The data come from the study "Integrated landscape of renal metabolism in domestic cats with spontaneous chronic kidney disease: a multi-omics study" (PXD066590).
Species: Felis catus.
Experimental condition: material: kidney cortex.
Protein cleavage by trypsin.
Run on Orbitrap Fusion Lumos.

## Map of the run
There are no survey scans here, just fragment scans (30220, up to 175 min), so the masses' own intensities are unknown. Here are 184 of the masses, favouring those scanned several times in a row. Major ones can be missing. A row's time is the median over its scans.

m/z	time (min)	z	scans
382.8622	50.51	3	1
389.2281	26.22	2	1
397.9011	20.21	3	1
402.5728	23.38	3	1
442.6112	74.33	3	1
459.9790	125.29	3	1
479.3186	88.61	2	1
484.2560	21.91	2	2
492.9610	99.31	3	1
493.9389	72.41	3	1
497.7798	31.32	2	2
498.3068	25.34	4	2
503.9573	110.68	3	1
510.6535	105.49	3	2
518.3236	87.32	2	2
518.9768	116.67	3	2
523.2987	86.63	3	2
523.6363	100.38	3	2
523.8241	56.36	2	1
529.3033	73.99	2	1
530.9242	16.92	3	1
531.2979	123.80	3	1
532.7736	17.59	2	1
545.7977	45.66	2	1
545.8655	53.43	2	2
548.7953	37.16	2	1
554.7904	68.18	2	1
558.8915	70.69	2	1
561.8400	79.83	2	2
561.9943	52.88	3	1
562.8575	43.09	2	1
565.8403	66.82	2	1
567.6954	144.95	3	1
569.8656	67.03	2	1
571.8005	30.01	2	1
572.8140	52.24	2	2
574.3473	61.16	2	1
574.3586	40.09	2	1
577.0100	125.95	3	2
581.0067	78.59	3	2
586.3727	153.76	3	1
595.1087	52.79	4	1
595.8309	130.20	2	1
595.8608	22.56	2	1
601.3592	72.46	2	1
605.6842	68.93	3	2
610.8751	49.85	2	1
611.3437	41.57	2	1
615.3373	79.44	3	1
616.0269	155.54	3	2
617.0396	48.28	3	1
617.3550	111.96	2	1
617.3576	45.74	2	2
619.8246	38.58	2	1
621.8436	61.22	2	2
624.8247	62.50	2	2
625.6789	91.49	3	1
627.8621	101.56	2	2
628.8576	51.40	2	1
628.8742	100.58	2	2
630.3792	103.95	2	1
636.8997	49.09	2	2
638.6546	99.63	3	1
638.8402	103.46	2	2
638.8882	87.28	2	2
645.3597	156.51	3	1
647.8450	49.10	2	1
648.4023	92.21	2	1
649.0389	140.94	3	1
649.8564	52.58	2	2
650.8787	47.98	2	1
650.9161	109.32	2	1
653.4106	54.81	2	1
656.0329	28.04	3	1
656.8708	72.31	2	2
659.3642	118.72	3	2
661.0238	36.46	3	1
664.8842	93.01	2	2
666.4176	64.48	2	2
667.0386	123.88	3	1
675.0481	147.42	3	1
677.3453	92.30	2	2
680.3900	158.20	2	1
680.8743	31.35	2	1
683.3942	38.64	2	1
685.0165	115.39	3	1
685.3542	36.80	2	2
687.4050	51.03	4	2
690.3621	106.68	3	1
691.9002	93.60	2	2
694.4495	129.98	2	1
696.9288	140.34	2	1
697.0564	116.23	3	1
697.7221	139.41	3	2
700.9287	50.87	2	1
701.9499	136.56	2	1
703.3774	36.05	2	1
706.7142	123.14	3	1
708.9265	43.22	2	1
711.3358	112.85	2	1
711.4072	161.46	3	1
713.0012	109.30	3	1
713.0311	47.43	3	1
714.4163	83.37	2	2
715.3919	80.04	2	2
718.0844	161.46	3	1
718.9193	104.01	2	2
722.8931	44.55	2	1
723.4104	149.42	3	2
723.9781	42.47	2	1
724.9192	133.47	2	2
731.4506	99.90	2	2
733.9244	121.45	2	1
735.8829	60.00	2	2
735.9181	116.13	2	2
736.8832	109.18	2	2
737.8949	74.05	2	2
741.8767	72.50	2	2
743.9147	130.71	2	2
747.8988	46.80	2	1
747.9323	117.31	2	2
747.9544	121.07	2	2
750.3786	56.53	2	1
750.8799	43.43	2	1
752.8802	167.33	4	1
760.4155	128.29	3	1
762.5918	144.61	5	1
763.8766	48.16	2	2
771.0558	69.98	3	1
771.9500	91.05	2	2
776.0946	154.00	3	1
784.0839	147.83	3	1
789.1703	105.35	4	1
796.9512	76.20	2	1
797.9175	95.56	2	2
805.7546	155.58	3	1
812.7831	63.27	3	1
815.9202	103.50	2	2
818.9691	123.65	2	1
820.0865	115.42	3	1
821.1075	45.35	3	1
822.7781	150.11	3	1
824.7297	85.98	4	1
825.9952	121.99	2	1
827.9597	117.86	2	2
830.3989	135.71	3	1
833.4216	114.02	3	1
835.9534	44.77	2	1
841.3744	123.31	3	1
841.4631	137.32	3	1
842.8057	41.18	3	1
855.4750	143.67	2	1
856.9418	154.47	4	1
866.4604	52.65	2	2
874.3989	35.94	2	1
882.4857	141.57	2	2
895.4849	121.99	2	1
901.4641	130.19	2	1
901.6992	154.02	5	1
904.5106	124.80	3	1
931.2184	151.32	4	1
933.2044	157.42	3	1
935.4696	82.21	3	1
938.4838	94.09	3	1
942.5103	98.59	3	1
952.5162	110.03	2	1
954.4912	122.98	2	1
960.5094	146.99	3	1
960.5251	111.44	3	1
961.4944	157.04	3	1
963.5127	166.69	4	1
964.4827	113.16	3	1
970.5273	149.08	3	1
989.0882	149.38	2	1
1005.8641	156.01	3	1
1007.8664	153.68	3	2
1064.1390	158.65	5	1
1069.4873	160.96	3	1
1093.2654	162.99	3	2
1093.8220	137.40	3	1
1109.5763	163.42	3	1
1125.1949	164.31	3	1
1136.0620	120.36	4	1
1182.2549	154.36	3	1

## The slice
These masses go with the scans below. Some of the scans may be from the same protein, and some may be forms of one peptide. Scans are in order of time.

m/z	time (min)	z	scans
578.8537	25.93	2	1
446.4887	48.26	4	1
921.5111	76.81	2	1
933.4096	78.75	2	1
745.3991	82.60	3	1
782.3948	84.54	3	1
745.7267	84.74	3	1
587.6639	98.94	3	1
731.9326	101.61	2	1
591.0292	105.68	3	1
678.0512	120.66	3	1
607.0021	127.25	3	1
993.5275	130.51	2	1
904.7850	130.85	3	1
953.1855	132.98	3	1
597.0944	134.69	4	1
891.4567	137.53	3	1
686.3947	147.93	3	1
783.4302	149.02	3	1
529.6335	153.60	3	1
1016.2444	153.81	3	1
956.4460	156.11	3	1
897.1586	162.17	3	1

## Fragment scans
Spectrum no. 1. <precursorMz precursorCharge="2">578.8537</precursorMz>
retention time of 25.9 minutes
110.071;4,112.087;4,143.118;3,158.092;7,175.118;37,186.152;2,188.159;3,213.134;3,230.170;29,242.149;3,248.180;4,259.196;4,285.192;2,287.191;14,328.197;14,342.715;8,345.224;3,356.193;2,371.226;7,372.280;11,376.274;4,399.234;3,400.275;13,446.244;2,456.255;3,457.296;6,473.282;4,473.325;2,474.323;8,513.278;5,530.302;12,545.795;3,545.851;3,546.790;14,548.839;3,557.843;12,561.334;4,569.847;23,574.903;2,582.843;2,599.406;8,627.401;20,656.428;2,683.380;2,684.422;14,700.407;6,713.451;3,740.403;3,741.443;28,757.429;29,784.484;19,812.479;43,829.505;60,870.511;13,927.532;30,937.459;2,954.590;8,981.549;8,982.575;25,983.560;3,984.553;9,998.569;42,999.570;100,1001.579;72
Annotated peaks:
* 175.118 = y1 +R
* 473.282 = y4 +VAQ
* 700.407 = y7 +VGA
* 757.429 = y8 +G
* 870.511 = y9 +L
* 287.191 = b1 +(tmt)-G
* 400.275 = b2 +L
* 457.296 = b3 +G
* 684.422 = b6 +VGA
* 158.092 = y1-NH3
* 456.255 = y4-NH3
* 683.380 = y7-NH3
* 740.403 = y8-NH3
* 259.196 = a1
* 372.280 = a2
* 656.428 = a6
* 569.847 = prec-H2O++
* 242.149 = int(AVA)
* 112.087 = imm. R-NH3
* 230.170 = whole tag
Leading candidate: (tmt)-GLGVGAVAQR
Chance of being right: 0.25
Close rivals: (tmt)-GLVGGAVAQR [0.20]; (tmt)-GLVGAGVAQR [0.10]; anything else [0.45]

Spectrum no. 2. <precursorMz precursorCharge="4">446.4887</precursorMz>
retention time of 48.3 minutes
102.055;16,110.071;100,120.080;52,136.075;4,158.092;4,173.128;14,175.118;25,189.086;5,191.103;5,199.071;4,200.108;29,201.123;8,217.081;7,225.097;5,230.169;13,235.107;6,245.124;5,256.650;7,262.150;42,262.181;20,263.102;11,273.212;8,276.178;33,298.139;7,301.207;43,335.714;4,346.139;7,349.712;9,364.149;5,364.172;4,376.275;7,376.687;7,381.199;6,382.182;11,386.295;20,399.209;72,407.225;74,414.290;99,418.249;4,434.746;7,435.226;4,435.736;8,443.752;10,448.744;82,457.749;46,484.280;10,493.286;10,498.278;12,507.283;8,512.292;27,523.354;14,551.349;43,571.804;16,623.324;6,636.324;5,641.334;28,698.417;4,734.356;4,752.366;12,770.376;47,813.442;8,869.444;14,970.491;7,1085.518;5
Annotated peaks:
* 175.118 = y1 +R
* 262.150 = y2 +S
* 399.209 = y3 +H
* 200.108 = y3++
* 512.292 = y4 +I
* 256.650 = y4++
* 641.334 = y5 +E
* 770.376 = y6 +E
* 869.444 = y7 +V
* 435.226 = y7++
* 970.491 = y8 +T
* 1085.518 = y9 +D
* 301.207 = b1 +(tmt)-A
* 414.290 = b2 +L
* 551.349 = b3 +H
* 276.178 = b3++
* 698.417 = b4 +F
* 349.712 = b4++
* 813.442 = b5 +D
* 407.225 = b5++
* 457.749 = b6++ +T
* 507.283 = b7++ +V
* 571.804 = b8++ +E
* 636.324 = b9++ +E
* 158.092 = y1-NH3
* 245.124 = y2-NH3
* 381.199 = y3-H2O
* 382.182 = y3-NH3
* 191.103 = y3-H2O++
* 623.324 = y5-H2O
* 752.366 = y6-H2O
* 376.687 = y6-H2O++
* 448.744 = b6-H2O++
* 498.278 = b7-H2O++
* 273.212 = a1
* 386.295 = a2
* 523.354 = a3
* 173.128 = int(TV-CO)
* 189.086 = int(DT-CO)
* 199.071 = int(DT-H2O)
* 201.123 = int(TV)
* 217.081 = int(DT)
* 225.097 = int(HS)
* 235.107 = int(FD-CO)
* 263.102 = int(FD)
* 346.139 = int(FDT-H2O)
* 364.149 = int(FDT)
* 102.055 = imm. E
* 110.071 = imm. H
* 120.080 = imm. F
* 230.169 = whole tag
Leading candidate: (tmt)-ALHFDTVEEIHSR
Chance of being right: 0.99

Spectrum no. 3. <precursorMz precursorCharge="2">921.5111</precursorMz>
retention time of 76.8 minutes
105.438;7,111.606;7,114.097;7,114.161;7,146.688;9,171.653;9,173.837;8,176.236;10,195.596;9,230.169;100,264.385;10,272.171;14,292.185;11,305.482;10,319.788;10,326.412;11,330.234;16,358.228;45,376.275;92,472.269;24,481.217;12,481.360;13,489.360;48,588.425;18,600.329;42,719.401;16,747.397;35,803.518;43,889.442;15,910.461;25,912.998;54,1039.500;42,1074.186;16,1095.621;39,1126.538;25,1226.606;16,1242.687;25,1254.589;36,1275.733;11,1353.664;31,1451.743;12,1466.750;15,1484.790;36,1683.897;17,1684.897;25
Annotated peaks:
* 376.275 = y1 +K(tmt)
* 489.360 = y2 +I
* 588.425 = y3 +V
* 803.518 = y5 +SQ
* 1095.621 = y7 +YE
* 1242.687 = y8 +F
* 1484.790 = y10 +NQ
* 358.228 = b1 +(tmt)-Q
* 472.269 = b2 +N
* 600.329 = b3 +Q
* 747.397 = b4 +F
* 910.461 = b5 +Y
* 1039.500 = b6 +E
* 1126.538 = b7 +S
* 1254.589 = b8 +Q
* 1353.664 = b9 +V
* 1466.750 = b10 +I
* 330.234 = a1
* 719.401 = a4
* 1226.606 = a8
* 912.998 = prec-NH3++
* 230.169 = whole tag
Leading candidate: (tmt)-QNQFYESQVIK(tmt)
Chance of being right: 0.99

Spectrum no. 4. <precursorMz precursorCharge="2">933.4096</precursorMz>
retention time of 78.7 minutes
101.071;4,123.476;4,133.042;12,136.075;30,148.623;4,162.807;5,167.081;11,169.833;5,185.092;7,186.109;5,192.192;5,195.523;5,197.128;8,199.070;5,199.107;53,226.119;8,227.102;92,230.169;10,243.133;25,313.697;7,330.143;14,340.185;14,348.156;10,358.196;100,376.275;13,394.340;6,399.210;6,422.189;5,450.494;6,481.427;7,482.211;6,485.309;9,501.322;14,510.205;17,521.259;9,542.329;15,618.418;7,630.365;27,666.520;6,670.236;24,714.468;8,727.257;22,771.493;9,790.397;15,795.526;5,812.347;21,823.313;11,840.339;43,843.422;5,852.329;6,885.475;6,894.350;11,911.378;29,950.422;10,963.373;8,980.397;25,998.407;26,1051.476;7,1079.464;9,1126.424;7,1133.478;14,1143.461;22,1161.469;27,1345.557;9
Annotated peaks:
* 358.196 = y3 +PEI
* 521.259 = y4 +Y
* 510.205 = b5
* 670.236 = b6 +C(cam)
* 727.257 = b7 +G
* 840.339 = b8 +I
* 911.378 = b9 +A
* 998.407 = b10 +S
* 1161.469 = b11 +Y
* 1345.557 = b13 +PS
* 243.133 = y2-H2O
* 340.185 = y3-H2O
* 823.313 = b8-NH3
* 894.350 = b9-NH3
* 980.397 = b10-H2O
* 1143.461 = b11-H2O
* 482.211 = a5
* 812.347 = a8
* 1133.478 = a11
* 167.081 = int(PS-H2O)
* 185.092 = int(PS)
* 199.107 = int(PE-CO)
* 227.102 = int(PE)
* 330.143 = int(SYP-H2O)
* 348.156 = int(SYP)
* 133.042 = imm. C(cam)
* 136.075 = imm. Y
Leading candidate: NSGNHC(cam)GIASYPSYPEI
Chance of being right: 0.99

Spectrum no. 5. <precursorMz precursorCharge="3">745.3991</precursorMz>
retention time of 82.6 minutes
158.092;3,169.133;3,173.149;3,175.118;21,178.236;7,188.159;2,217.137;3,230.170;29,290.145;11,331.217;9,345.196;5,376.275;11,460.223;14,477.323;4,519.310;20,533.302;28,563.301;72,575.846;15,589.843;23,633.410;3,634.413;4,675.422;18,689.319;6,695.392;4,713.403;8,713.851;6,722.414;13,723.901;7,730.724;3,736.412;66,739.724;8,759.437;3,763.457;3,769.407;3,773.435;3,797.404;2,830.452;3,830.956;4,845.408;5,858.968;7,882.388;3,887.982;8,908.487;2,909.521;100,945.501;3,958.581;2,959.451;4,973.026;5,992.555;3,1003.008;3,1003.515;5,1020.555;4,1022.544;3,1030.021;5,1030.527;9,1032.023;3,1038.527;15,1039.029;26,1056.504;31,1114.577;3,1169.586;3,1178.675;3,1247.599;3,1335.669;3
Annotated peaks:
* 175.118 = y1 +R
* 290.145 = y2 +D
* 689.319 = y6
* 845.408 = y8 +GV
* 959.451 = y9 +N
* 1056.504 = y10 +P
* 1169.586 = y11 +I
* 887.982 = y14++ +FTK(tmt)
* 945.501 = y15++ +D
* 345.196 = b1 +(tmt)-D
* 460.223 = b2 +D
* 533.302 = b5++ +FTK(tmt)
* 1178.675 = b6 +I
* 589.843 = b6++
* 695.392 = b8++ +PN
* 723.901 = b9++ +G
* 773.435 = b10++ +V
* 830.452 = b11++ +N
* 858.968 = b12++ +G
* 973.026 = b14++ +VE
* 1030.527 = b15++ +D
* 158.092 = y1-NH3
* 739.724 = prec-NH3+++
* 230.170 = whole tag
* 830.956 = b11++ iso1
Leading candidate: (tmt)-DDFTK(tmt)IPNGVNGVEDR
Chance of being right: 0.99

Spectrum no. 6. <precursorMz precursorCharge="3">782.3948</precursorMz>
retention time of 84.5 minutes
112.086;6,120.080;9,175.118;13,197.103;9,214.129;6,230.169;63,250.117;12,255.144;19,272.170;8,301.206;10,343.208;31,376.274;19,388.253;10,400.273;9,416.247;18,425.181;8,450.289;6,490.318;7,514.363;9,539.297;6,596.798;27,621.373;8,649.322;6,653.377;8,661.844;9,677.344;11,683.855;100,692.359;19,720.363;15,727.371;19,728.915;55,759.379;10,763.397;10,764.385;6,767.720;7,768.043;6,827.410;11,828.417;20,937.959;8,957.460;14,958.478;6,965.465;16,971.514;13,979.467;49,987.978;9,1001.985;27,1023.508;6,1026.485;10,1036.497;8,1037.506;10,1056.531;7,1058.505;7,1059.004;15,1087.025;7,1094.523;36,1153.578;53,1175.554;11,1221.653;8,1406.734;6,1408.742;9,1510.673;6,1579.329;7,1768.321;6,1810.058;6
Annotated peaks:
* 175.118 = y1 +R
* 272.170 = y2 +P
* 343.208 = y3 +A
* 727.371 = y7
* 828.417 = y8 +T
* 957.460 = y9 +E
* 1056.531 = y10 +V
* 1153.578 = y11 +P
* 683.855 = y13++ +GR
* 827.410 = y16++ +ATD
* 965.465 = y18++ +FE
* 416.247 = b1 +(tmt)-W
* 692.359 = b3 +FE
* 763.397 = b4 +A
* 979.467 = b6 +TD
* 1036.497 = b7 +G
* 596.798 = b8++ +R
* 759.379 = b11++ +PVE
* 1001.985 = b16++
* 1037.506 = b17++ +A
* 255.144 = y2-NH3
* 1175.554 = b8-NH3
* 388.253 = a1
* 214.129 = int(GR)
* 112.086 = imm. R-NH3
* 120.080 = imm. F
* 230.169 = whole tag
Leading candidate: (tmt)-WFEATDGRPVETPTGEAPR
Chance of being right: 0.99

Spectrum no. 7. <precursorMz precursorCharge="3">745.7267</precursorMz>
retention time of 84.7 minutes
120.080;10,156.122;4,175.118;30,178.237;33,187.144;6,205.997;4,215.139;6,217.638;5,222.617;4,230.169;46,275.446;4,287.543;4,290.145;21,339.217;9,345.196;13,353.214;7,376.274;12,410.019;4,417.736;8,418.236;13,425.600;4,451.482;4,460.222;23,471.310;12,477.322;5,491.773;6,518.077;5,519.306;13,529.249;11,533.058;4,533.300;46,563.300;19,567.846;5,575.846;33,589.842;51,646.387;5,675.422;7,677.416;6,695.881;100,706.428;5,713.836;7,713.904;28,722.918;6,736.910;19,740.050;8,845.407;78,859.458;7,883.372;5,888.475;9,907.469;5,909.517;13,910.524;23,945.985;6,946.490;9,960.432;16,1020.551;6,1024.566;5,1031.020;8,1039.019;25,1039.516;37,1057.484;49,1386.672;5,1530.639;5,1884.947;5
Compared with scan 5, the neutral mass is about 0.98 Da heavier. Shared peaks include scan 5's b1, b2, b5++, b6++, y1, y2 and y8. Moved by the same mass, divided by the ion's charge: that scan's b8++ to 695.881, b12++ to 859.458, b15++ to 1031.020, y9 to 960.432, y10 to 1057.484.
Annotated peaks:
* 175.118 = y1 +R
* 290.145 = y2 +D
* 845.407 = y8
* 960.432 = y9 +N(deam)
* 1057.484 = y10 +P
* 529.249 = y10++
* 888.475 = y14++
* 945.985 = y15++ +D
* 345.196 = b1 +(tmt)-D
* 460.222 = b2 +D
* 533.300 = b5++ +FTK(tmt)
* 589.842 = b6++ +I
* 695.881 = b8++ +PN(deam)
* 859.458 = b12++
* 1031.020 = b15++ +VED
* 740.050 = prec-NH3+++
* 120.080 = imm. F
* 230.169 = whole tag
* 946.490 = y15++ iso1
Leading candidate: (tmt)-DDFTK(tmt)IPN(deam)GVNGVEDR
Chance of being right: 0.99

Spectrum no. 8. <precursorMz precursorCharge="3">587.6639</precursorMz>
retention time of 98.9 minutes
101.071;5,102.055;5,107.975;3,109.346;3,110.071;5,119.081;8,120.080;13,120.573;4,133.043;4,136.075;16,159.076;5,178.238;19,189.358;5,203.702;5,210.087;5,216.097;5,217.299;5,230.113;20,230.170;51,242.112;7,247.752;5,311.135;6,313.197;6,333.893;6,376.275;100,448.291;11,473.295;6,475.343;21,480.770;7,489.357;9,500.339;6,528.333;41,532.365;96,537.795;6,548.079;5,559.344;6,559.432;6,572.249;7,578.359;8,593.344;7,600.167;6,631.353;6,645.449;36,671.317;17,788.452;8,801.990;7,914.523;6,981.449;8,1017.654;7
Annotated peaks:
* 376.275 = y1 +K(tmt)
* 475.343 = y2 +V
* 532.365 = y3 +G
* 645.449 = y4 +L
* 230.113 = b2 +TQ
* 572.249 = b5 +NPM
* 671.317 = b6 +V
* 159.076 = int(TG)
* 101.071 = imm. Q
* 230.170 = whole tag
Leading candidate: TQNPMVTGTSVLGVK(tmt)
Chance of being right: 0.99

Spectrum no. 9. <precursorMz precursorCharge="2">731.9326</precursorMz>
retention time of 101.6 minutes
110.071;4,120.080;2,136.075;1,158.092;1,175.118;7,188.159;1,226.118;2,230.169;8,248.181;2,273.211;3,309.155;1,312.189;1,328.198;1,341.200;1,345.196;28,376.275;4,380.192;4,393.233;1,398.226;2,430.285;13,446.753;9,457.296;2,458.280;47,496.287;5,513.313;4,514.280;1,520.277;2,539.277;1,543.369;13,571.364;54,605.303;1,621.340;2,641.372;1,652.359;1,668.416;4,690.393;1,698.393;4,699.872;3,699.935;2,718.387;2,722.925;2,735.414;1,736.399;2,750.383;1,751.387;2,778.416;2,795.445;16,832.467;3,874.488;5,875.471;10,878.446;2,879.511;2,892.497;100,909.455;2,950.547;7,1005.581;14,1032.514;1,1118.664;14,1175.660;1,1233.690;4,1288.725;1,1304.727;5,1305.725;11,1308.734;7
Annotated peaks:
* 175.118 = y1 +R
* 513.313 = y5
* 641.372 = y7 +GA
* 698.393 = y8 +G
* 795.445 = y9 +P
* 398.226 = y9++
* 892.497 = y10 +P
* 446.753 = y10++
* 1005.581 = y11 +L
* 1118.664 = y12 +L
* 345.196 = b1 +(tmt)-D
* 458.280 = b2 +L
* 571.364 = b3 +L
* 668.416 = b4 +P
* 879.511 = b7 +PGG
* 950.547 = b8 +A
* 1175.660 = b11 +PAG
* 158.092 = y1-NH3
* 328.198 = y3-NH3
* 496.287 = y5-NH3
* 778.416 = y9-NH3
* 875.471 = y10-NH3
* 430.285 = a2
* 543.369 = a3
* 722.925 = prec-H2O++
* 226.118 = int(GAP)
* 309.155 = int(PPGG)
* 380.192 = int(PPGGA)
* 230.169 = whole tag
Leading candidate: (tmt)-DLLPPGGAPAGLR
Chance of being right: 0.99

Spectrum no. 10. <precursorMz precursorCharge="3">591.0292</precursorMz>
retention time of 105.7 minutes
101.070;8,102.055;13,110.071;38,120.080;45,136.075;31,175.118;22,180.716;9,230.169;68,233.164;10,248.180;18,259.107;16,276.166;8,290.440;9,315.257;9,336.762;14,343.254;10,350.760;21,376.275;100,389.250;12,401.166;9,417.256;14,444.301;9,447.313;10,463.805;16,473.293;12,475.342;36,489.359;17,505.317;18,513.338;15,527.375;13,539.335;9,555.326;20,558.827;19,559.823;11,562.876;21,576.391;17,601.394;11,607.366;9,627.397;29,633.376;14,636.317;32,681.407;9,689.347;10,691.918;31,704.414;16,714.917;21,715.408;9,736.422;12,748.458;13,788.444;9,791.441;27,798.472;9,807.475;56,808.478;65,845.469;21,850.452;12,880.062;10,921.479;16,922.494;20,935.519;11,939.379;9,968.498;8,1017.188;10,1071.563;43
Annotated peaks:
* 175.118 = y1 +R
* 276.166 = y2 +T
* 389.250 = y3 +L
* 845.469 = y7
* 1071.563 = y9 +PE
* 714.917 = y10++ +K(tmt)
* 343.254 = b1 +(tmt)-L
* 350.760 = b2++ +K(tmt)
* 463.805 = b4++ +PE
* 513.338 = b5++ +V
* 562.876 = b6++ +V
* 627.397 = b7++ +E
* 691.918 = b8++ +E
* 748.458 = b9++ +L
* 315.257 = a1
* 102.055 = imm. E
* 230.169 = whole tag
Leading candidate: (tmt)-LK(tmt)PEVVEELTR
Chance of being right: 0.99

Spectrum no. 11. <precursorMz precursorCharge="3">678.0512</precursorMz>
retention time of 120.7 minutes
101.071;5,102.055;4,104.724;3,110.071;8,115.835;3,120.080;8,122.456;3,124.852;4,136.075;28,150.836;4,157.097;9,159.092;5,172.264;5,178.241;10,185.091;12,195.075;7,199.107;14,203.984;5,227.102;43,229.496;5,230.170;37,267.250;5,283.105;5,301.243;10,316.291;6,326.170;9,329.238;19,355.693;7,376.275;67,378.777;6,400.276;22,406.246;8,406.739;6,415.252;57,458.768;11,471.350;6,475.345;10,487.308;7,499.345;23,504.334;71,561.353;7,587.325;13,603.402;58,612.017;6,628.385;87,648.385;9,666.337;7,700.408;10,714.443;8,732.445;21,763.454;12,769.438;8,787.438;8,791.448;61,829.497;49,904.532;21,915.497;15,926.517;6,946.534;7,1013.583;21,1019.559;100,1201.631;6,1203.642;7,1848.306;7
Annotated peaks:
* 376.275 = y1 +K(tmt)
* 504.334 = y2 +Q
* 603.402 = y3 +V
* 732.445 = y4 +E
* 829.497 = y5 +P
* 415.252 = y5++
* 458.768 = y6++ +S
* 1013.583 = y7 +P
* 329.238 = b1 +(tmt)-V
* 400.276 = b2 +A
* 499.345 = b3 +V
* 628.385 = b4 +E
* 791.448 = b5 +Y
* 904.532 = b6 +L
* 1019.559 = b7 +D
* 1203.642 = b9 +PS
* 487.308 = y2-NH3
* 406.246 = y5-H2O++
* 406.739 = y5-NH3++
* 301.243 = a1
* 471.350 = a3
* 763.454 = a5
* 157.097 = int(PS-CO)
* 185.091 = int(PS)
* 199.107 = int(PE-CO)
* 227.102 = int(PE)
* 326.170 = int(LDP)
* 101.071 = imm. Q
* 102.055 = imm. E
* 136.075 = imm. Y
* 230.170 = whole tag
Leading candidate: (tmt)-VAVEYLDPSPEVQK(tmt)
Chance of being right: 0.99

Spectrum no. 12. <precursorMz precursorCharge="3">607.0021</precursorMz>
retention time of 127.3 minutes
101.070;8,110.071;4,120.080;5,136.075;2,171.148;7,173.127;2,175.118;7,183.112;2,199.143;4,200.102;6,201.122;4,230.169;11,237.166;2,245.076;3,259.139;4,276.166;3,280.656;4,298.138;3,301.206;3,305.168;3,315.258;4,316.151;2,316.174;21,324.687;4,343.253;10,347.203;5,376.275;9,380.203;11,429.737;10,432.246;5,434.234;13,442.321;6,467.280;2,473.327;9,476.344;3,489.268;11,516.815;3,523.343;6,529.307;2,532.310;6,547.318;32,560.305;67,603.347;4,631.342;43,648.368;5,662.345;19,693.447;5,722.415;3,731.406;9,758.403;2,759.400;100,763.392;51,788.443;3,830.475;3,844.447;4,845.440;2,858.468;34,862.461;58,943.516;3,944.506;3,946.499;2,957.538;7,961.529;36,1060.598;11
Annotated peaks:
* 175.118 = y1 +R
* 276.166 = y2 +T
* 347.203 = y3 +A
* 434.234 = y4 +S
* 547.318 = y5 +L
* 662.345 = y6 +D
* 763.392 = y7 +T
* 862.461 = y8 +V
* 961.529 = y9 +V
* 1060.598 = y10 +V
* 301.206 = b1 +(tmt)-A
* 432.246 = b2 +M
* 489.268 = b3 +G
* 560.305 = b4 +A
* 631.342 = b5 +A
* 759.400 = b6 +Q
* 858.468 = b7 +V
* 957.538 = b8 +V
* 259.139 = y2-NH3
* 529.307 = y5-H2O
* 844.447 = y8-H2O
* 845.440 = y8-NH3
* 943.516 = y9-H2O
* 944.506 = y9-NH3
* 532.310 = a4
* 603.347 = a5
* 731.406 = a6
* 830.475 = a7
* 171.148 = int(VV-CO)
* 173.127 = int(VT-CO)
* 183.112 = int(VT-H2O)
* 199.143 = int(VV)
* 200.102 = int(AQ)
* 201.122 = int(VT)
* 298.138 = int(VTD-H2O)
* 316.151 = int(VTD)
* 101.070 = imm. Q
* 230.169 = whole tag
Leading candidate: (tmt)-AMGAAQVVVTDLSATR
Chance of being right: 0.99

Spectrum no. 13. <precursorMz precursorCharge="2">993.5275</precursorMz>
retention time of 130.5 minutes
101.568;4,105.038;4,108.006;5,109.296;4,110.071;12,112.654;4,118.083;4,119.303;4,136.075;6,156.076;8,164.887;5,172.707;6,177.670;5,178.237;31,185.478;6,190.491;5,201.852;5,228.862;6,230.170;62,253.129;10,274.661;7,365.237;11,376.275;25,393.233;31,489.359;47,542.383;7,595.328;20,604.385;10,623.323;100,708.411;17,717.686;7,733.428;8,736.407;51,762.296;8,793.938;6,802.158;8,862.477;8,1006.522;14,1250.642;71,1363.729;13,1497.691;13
Annotated peaks:
* 376.275 = y1 +K(tmt)
* 489.359 = y2 +L
* 604.385 = y3 +D
* 733.428 = y4 +E
* 862.477 = y5 +E
* 1006.522 = y7 +GS
* 1250.642 = y9 +PF
* 1363.729 = y10 +L
* 393.233 = b1 +(tmt)-Y
* 623.323 = b3 +TE
* 736.407 = b4 +L
* 1497.691 = b11
* 365.237 = a1
* 595.328 = a3
* 708.411 = a4
* 136.075 = imm. Y
* 230.170 = whole tag
Leading candidate: (tmt)-YTELPFGSEEDLK(tmt)
Chance of being right: 0.99

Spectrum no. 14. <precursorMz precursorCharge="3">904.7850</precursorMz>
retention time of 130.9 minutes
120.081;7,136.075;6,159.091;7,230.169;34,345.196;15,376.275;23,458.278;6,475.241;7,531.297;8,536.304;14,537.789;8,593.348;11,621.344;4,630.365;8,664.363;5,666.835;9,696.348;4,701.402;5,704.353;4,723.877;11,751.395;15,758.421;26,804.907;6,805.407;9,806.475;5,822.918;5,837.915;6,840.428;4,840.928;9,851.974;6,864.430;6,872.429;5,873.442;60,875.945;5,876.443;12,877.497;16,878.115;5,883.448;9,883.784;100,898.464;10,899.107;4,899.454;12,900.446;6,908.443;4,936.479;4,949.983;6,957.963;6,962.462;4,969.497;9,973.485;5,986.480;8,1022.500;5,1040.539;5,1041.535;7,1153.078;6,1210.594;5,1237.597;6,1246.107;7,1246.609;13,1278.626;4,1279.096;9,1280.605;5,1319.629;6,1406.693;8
Annotated peaks:
* 376.275 = y1 +K(tmt)
* 536.304 = y2 +C(cam)
* 664.363 = y3 +Q
* 751.395 = y4 +S
* 898.464 = y5 +F
* 969.497 = y6 +A
* 1040.539 = y7 +A
* 345.196 = b1 +(tmt)-D
* 458.278 = b2 +L
* 621.344 = b3 +Y
* 872.429 = b12++
* 593.348 = a3
* 883.448 = prec-CH4SO+++
* 899.107 = prec-NH3+++
* 120.081 = imm. F
* 136.075 = imm. Y
* 230.169 = whole tag
* 1041.535 = y7 iso1
Leading candidate: (tmt)-DLYM(ox)VRDEELYAAFSQC(cam)K(tmt)
Chance of being right: 0.99

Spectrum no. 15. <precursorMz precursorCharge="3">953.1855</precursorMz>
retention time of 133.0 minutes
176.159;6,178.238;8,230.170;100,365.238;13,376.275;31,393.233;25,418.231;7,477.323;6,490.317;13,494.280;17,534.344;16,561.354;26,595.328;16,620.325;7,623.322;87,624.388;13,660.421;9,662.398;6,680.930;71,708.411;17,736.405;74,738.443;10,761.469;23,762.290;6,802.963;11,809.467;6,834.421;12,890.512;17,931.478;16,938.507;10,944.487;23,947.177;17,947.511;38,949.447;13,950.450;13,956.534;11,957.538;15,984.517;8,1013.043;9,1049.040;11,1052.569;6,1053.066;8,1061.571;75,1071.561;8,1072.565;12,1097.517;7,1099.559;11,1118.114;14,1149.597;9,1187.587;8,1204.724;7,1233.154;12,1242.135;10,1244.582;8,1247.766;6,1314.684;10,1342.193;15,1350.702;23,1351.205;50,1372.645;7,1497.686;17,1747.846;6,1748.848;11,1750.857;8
Relative to scan 13, this peptide measures about 871.49 Da heavier. Recurring here: scan 13's b1, b3, b4, b11 and y1.
Annotated peaks:
* 376.275 = y1 +K(tmt)
* 490.317 = y2 +N
* 561.354 = y3 +A
* 660.421 = y4 +V
* 761.469 = y5 +T
* 890.512 = y6 +E
* 1247.766 = y7 +K(tmt)
* 624.388 = y7++
* 680.930 = y8++ +L
* 738.443 = y9++ +D
* 802.963 = y10++ +E
* 1013.043 = y14++
* 1061.571 = y15++ +P
* 1118.114 = y16++ +L
* 1233.154 = y18++ +TE
* 393.233 = b1 +(tmt)-Y
* 494.280 = b2 +T
* 623.322 = b3 +E
* 736.405 = b4 +L
* 1497.686 = b11
* 984.517 = b13++ +LK(tmt)
* 1049.040 = b14++ +E
* 1099.559 = b15++ +T
* 1052.569 = y15-H2O++
* 1053.066 = y15-NH3++
* 365.238 = a1
* 595.328 = a3
* 708.411 = a4
* 947.177 = prec-H2O+++
* 947.511 = prec-NH3+++
* 230.170 = whole tag
Leading candidate: (tmt)-YTELPFGSEEDLK(tmt)ETVANK(tmt)
Chance of being right: 0.99

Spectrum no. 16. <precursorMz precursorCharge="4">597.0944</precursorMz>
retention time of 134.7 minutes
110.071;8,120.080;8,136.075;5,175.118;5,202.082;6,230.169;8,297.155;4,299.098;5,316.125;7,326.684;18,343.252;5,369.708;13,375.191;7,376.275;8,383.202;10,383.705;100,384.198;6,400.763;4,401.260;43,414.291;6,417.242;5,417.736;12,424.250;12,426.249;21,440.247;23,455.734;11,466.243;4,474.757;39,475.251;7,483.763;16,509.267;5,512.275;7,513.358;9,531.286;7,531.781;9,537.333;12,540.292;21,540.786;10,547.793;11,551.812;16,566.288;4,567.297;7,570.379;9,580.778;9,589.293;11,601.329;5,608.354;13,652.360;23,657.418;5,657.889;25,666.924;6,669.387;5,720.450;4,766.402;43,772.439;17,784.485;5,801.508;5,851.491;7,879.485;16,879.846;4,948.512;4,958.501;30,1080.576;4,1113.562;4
Annotated peaks:
* 175.118 = y1 +R
* 801.508 = y5
* 401.260 = y5++
* 551.812 = y7++ +WD
* 608.354 = y8++ +I
* 657.889 = y9++ +V
* 343.252 = b1 +(tmt)-I
* 414.291 = b2 +A
* 513.358 = b3 +V
* 570.379 = b4 +G
* 772.439 = b6 +SD
* 958.501 = b8 +AD
* 784.485 = y5-NH3
* 230.169 = whole tag
Leading candidate: (tmt)-IAVGSDADIVIWDPK(tmt)ATR
Chance of being right: 0.99

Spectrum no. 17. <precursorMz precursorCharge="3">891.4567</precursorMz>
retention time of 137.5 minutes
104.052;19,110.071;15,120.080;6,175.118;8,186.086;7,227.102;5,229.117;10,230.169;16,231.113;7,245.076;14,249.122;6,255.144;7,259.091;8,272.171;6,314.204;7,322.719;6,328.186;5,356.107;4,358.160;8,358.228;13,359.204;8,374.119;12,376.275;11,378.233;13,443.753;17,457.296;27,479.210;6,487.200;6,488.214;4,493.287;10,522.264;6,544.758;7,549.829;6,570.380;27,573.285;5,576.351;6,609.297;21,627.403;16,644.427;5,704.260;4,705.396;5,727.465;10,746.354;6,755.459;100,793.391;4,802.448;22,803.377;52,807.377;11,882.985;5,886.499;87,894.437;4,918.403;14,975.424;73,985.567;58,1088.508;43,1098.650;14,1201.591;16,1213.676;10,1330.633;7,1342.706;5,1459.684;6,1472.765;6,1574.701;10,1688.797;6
Annotated peaks:
* 175.118 = y1 +R
* 272.171 = y2 +P
* 359.204 = y3 +S
* 522.264 = y4 +Y
* 609.297 = y5 +S
* 746.354 = y6 +H
* 803.377 = y7 +G
* 918.403 = y8 +D
* 975.424 = y9 +G
* 488.214 = y9++
* 1088.508 = y10 +L
* 544.758 = y10++
* 1201.591 = y11 +L
* 1330.633 = y12 +E
* 1459.684 = y13 +E
* 1574.701 = y14 +D
* 358.228 = b1 +(tmt)-Q
* 457.296 = b2 +V
* 570.380 = b3 +L
* 627.403 = b4 +G
* 755.459 = b5 +Q
* 886.499 = b6 +M
* 985.567 = b7 +V
* 1098.650 = b8 +I
* 1213.676 = b9 +D
* 255.144 = y2-NH3
* 479.210 = y9-H2O++
* 727.465 = a5
* 186.086 = int(GQ)
* 229.117 = int(ID)
* 231.113 = int(MV)
* 245.076 = int(DE)
* 259.091 = int(EE)
* 328.186 = int(VID)
* 356.107 = int(DEE-H2O)
* 358.160 = int(IDE)
* 374.119 = int(DEE)
* 487.200 = int(IDEE)
* 104.052 = imm. M
* 110.071 = imm. H
* 230.169 = whole tag
Leading candidate: (tmt)-QVLGQMVIDEELLGDGHSYSPR
Chance of being right: 0.99

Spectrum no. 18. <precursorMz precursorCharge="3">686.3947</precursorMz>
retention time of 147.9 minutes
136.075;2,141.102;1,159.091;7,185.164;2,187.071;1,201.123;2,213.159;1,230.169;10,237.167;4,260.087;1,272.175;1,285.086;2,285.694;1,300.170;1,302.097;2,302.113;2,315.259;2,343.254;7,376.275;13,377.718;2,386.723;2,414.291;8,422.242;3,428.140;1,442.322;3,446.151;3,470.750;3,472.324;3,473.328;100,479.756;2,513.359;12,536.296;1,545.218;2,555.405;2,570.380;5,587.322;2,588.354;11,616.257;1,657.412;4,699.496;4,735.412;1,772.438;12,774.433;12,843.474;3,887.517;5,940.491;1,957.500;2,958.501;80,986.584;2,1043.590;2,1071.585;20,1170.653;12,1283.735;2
Relative to scan 16, this peptide measures about 328.19 Da lighter. The peaks in common include scan 16's b1, b2, b3, b4, b6 and b8. Moved by the same mass, divided by the ion's charge: scan 16's y5 to 473.328 (y2 here), y5++ to 237.167 (y2++ here).
Annotated peaks:
* 376.275 = y1 +K(tmt)
* 473.328 = y2 +P
* 237.167 = y2++
* 588.354 = y3 +D
* 774.433 = y4 +W
* 887.517 = y5 +I
* 986.584 = y6 +V
* 343.254 = b1 +(tmt)-I
* 414.291 = b2 +A
* 513.359 = b3 +V
* 570.380 = b4 +G
* 657.412 = b5 +S
* 772.438 = b6 +D
* 843.474 = b7 +A
* 958.501 = b8 +D
* 1071.585 = b9 +I
* 1170.653 = b10 +V
* 1283.735 = b11 +I
* 940.491 = b8-H2O
* 315.259 = a1
* 1043.590 = a9
* 185.164 = int(IV-CO)
* 187.071 = int(DA)
* 213.159 = int(IV)
* 260.087 = int(GSD)
* 272.175 = int(IW-CO)
* 300.170 = int(IW)
* 302.097 = int(DAD)
* 302.113 = int(WD)
* 159.091 = imm. W
* 230.169 = whole tag
Leading candidate: (tmt)-IAVGSDADIVIWDPK(tmt)
Chance of being right: 0.99

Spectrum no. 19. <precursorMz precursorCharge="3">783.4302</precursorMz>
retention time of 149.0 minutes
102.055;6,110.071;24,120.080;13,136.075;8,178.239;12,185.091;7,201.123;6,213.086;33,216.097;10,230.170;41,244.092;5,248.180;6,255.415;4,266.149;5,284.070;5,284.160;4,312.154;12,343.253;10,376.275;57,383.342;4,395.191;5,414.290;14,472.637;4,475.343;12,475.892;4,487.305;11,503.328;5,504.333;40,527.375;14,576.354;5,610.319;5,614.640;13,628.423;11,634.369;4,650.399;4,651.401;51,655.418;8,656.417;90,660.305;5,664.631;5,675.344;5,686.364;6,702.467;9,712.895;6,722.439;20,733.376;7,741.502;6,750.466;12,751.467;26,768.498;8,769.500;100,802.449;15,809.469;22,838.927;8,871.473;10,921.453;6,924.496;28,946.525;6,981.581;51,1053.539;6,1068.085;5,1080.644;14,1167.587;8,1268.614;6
Annotated peaks:
* 376.275 = y1 +K(tmt)
* 504.333 = y2 +Q
* 651.401 = y3 +F
* 722.439 = y4 +A
* 809.469 = y5 +S
* 924.496 = y6 +D
* 1053.539 = y7 +E
* 1167.587 = y8 +N
* 343.253 = b1 +(tmt)-L
* 414.290 = b2 +A
* 527.375 = b3 +L
* 656.417 = b4 +E
* 769.500 = b5 +L
* 981.581 = b7 +PD
* 1080.644 = b8 +V
* 487.305 = y2-NH3
* 634.369 = y3-NH3
* 675.344 = y10-H2O++
* 628.423 = a4
* 741.502 = a5
* 185.091 = int(PD-CO)
* 201.123 = int(VT)
* 213.086 = int(PD)
* 216.097 = int(TN)
* 244.092 = int(NE)
* 312.154 = int(PDV)
* 102.055 = imm. E
* 120.080 = imm. F
* 230.170 = whole tag
Leading candidate: (tmt)-LALELPDVTNEDSAFQK(tmt)
Chance of being right: 0.99

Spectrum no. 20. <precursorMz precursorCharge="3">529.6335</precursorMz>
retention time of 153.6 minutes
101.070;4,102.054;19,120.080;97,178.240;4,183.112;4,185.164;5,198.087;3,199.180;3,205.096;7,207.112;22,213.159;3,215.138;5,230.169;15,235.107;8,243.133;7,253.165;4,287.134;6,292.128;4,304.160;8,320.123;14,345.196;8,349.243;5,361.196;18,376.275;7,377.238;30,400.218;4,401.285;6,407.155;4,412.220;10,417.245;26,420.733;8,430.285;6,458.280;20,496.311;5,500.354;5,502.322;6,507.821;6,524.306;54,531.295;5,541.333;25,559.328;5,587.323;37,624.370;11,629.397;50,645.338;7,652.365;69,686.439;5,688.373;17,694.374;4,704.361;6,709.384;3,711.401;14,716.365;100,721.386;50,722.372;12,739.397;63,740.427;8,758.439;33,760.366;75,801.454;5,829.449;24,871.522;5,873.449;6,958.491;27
Annotated peaks:
* 304.160 = y2 +RE
* 417.245 = y3 +L
* 629.397 = y5 +VI
* 758.439 = y6 +E
* 871.522 = y7 +L
* 345.196 = b1 +(tmt)-D
* 458.280 = b2 +L
* 587.323 = b3 +E
* 716.365 = b4 +E
* 829.449 = b5 +L
* 958.491 = b6 +E
* 287.134 = y2-NH3
* 400.218 = y3-NH3
* 740.427 = y6-H2O
* 430.285 = a2
* 559.328 = a3
* 688.373 = a4
* 801.454 = a5
* 102.054 = imm. E
* 230.169 = whole tag
Leading candidate: (tmt)-DLEELEVILRE
Chance of being right: 0.99

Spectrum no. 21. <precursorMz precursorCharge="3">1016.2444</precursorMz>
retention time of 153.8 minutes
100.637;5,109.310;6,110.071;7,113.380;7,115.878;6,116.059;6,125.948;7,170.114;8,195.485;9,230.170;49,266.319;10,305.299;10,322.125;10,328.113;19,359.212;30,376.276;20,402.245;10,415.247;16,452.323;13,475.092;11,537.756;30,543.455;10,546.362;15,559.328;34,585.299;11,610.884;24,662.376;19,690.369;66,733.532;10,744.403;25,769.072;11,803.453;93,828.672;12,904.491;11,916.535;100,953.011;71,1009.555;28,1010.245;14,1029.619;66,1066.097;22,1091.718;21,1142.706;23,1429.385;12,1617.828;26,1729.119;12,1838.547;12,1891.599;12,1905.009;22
Annotated peaks:
* 376.276 = y1 +K(tmt)
* 733.532 = y2 +K(tmt)
* 452.323 = y4++ +GL
* 1091.718 = y6 +ST
* 546.362 = y6++
* 610.884 = y7++ +E
* 904.491 = y12++
* 1905.009 = y13 +P
* 953.011 = y13++
* 1009.555 = y14++ +L
* 1066.097 = y15++ +L
* 359.212 = b1 +(tmt)-E
* 559.328 = b3 +LS
* 690.369 = b4 +M
* 803.453 = b5 +I
* 916.535 = b6 +I
* 1029.619 = b7 +L
* 1142.706 = b8 +L
* 662.376 = a4
* 1010.245 = prec-H2O+++
* 328.113 = int(PDD)
* 230.170 = whole tag
Leading candidate: (tmt)-ELSMIILLPDDIEDESTGLK(tmt)K(tmt)
Chance of being right: 0.99

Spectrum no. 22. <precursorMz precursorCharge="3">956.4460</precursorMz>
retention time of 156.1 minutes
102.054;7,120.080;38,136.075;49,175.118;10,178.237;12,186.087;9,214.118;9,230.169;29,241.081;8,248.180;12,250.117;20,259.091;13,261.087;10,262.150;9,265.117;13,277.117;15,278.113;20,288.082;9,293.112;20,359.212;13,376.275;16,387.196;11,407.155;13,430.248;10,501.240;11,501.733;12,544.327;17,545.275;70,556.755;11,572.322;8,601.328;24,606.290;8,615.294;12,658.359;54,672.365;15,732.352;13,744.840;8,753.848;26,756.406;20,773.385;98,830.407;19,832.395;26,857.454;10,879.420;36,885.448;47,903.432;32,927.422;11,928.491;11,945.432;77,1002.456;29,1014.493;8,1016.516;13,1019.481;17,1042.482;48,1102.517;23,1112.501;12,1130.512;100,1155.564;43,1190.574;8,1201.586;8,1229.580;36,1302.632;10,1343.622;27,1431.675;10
Annotated peaks:
* 175.118 = y1 +R
* 262.150 = y2 +S
* 601.328 = y5 +PEI
* 672.365 = y6 +A
* 832.395 = y7 +C(cam)
* 903.432 = y8 +A
* 1016.516 = y9 +L
* 1190.574 = y11 +SS
* 572.322 = b3 +(tmt)-VQD
* 732.352 = b4 +C(cam)
* 879.420 = b5 +F
* 1042.482 = b6 +Y
* 1155.564 = b7 +L
* 1302.632 = b8 +F
* 1431.675 = b9 +E
* 544.327 = a3
* 1014.493 = a6
* 102.054 = imm. E
* 120.080 = imm. F
* 136.075 = imm. Y
* 230.169 = whole tag
Leading candidate: (tmt)-VQDC(cam)FYLFEMDSSLAC(cam)APEISR
Chance of being right: 0.99

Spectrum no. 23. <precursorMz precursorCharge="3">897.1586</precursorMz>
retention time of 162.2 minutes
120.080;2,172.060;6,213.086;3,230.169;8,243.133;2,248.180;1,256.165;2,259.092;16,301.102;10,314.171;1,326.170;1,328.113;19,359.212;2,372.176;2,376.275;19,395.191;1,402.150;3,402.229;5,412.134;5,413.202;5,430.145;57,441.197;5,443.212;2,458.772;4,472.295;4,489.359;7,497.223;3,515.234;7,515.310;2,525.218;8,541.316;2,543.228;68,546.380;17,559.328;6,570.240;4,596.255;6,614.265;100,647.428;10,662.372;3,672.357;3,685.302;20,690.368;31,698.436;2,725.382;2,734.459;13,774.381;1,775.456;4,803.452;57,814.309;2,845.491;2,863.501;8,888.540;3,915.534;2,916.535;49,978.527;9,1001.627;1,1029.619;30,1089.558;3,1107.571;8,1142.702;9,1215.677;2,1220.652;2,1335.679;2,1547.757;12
Compared with scan 21, the neutral mass is about 357.26 Da lighter. Recurring here: that scan's b1, b3, b4, b5, b6, b7, b8 and y1. Moved by the same mass, divided by the ion's charge: that scan's y6 to 734.459 (y5 here), y13 to 1547.757 (y12 here), y13++ to 774.381 (y12++ here).
Annotated peaks:
* 376.275 = y1 +K(tmt)
* 489.359 = y2 +L
* 546.380 = y3 +G
* 647.428 = y4 +T
* 734.459 = y5 +S
* 863.501 = y6 +E
* 978.527 = y7 +D
* 1107.571 = y8 +E
* 1220.652 = y9 +I
* 1335.679 = y10 +D
* 1547.757 = y12 +PD
* 774.381 = y12++
* 359.212 = b1 +(tmt)-E
* 472.295 = b2 +L
* 559.328 = b3 +S
* 690.368 = b4 +M
* 803.452 = b5 +I
* 916.535 = b6 +I
* 1029.619 = b7 +L
* 1142.702 = b8 +L
* 845.491 = y6-H2O
* 1089.558 = y8-H2O
* 541.316 = b3-H2O
* 672.357 = b4-H2O
* 662.372 = a4
* 775.456 = a5
* 888.540 = a6
* 1001.627 = a7
* 213.086 = int(PD)
* 243.133 = int(IE)
* 326.170 = int(LPD)
* 328.113 = int(PDD)
* 441.197 = int(LPDD)
* 570.240 = int(PDDIE)
* 230.169 = whole tag
Leading candidate: (tmt)-ELSMIILLPDDIEDESTGLK(tmt)
Chance of being right: 0.99

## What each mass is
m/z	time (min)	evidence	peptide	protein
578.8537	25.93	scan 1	(tmt)-GLGVGAVAQR (only a guess)	-
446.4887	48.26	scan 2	(tmt)-ALHFDTVEEIHSR	SERPINB1
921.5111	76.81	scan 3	(tmt)-QNQFYESQVIK(tmt)	HNRNPUL1
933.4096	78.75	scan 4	NSGNHC(cam)GIASYPSYPEI	CTSS
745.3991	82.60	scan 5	(tmt)-DDFTK(tmt)IPNGVNGVEDR	DPYS
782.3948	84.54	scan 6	(tmt)-WFEATDGRPVETPTGEAPR	DEF6
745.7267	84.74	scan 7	(tmt)-DDFTK(tmt)IPN(deam)GVNGVEDR	DPYS
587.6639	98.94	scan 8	TQNPMVTGTSVLGVK(tmt)	PSMB4
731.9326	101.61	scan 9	(tmt)-DLLPPGGAPAGLR	DPYS
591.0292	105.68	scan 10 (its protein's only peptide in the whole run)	(tmt)-LK(tmt)PEVVEELTR	NCS1 (rests on one peptide)
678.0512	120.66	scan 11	(tmt)-VAVEYLDPSPEVQK(tmt)	BUB3
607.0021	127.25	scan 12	(tmt)-AMGAAQVVVTDLSATR	SORD
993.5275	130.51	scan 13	(tmt)-YTELPFGSEEDLK(tmt)	CTSS
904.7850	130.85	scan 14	(tmt)-DLYM(ox)VRDEELYAAFSQC(cam)K(tmt)	DPYS
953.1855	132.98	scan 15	(tmt)-YTELPFGSEEDLK(tmt)ETVANK(tmt)	CTSS
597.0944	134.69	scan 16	(tmt)-IAVGSDADIVIWDPK(tmt)ATR	DPYS
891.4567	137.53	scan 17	(tmt)-QVLGQMVIDEELLGDGHSYSPR	PSMB4
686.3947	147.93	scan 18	(tmt)-IAVGSDADIVIWDPK(tmt)	DPYS
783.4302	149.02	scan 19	(tmt)-LALELPDVTNEDSAFQK(tmt)	RMDN3
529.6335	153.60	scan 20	(tmt)-DLEELEVILRE	RMDN3
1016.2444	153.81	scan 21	(tmt)-ELSMIILLPDDIEDESTGLK(tmt)K(tmt)	SERPINB1
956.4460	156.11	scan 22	(tmt)-VQDC(cam)FYLFEMDSSLAC(cam)APEISR	M6PR
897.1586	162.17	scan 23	(tmt)-ELSMIILLPDDIEDESTGLK(tmt)	SERPINB1

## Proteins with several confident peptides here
- Scans 2, 21 and 23: 3 peptides of Serpin domain-containing protein (SERPINB1, A0ABI7ZJH1). These scans cover residues 133-145 and 301-321 of its 469 residues.
- Scans 4, 13 and 15: 3 peptides of Cathepsin S (CTSS, A0ABI7ZW52). These scans cover residues 177-195 and 265-281 of its 281 residues.
- Scans 5, 7, 9, 14, 16 and 18: 5 peptides of Dihydropyrimidinase (DPYS, I4DDA6). These scans cover residues 38-50, 166-183, 340-355 and 395-412 of its 519 residues.
- Scans 8 and 17: 2 peptides of Proteasome subunit beta (PSMB4, A0ABI7Z798). These scans cover residues 46-60 and 110-131 of its 264 residues.
- Scans 19 and 20: 2 peptides of Regulator of microtubule dynamics protein 3 (RMDN3, A0ABI7XJ25). These scans cover residues 466-493 of its 493 residues.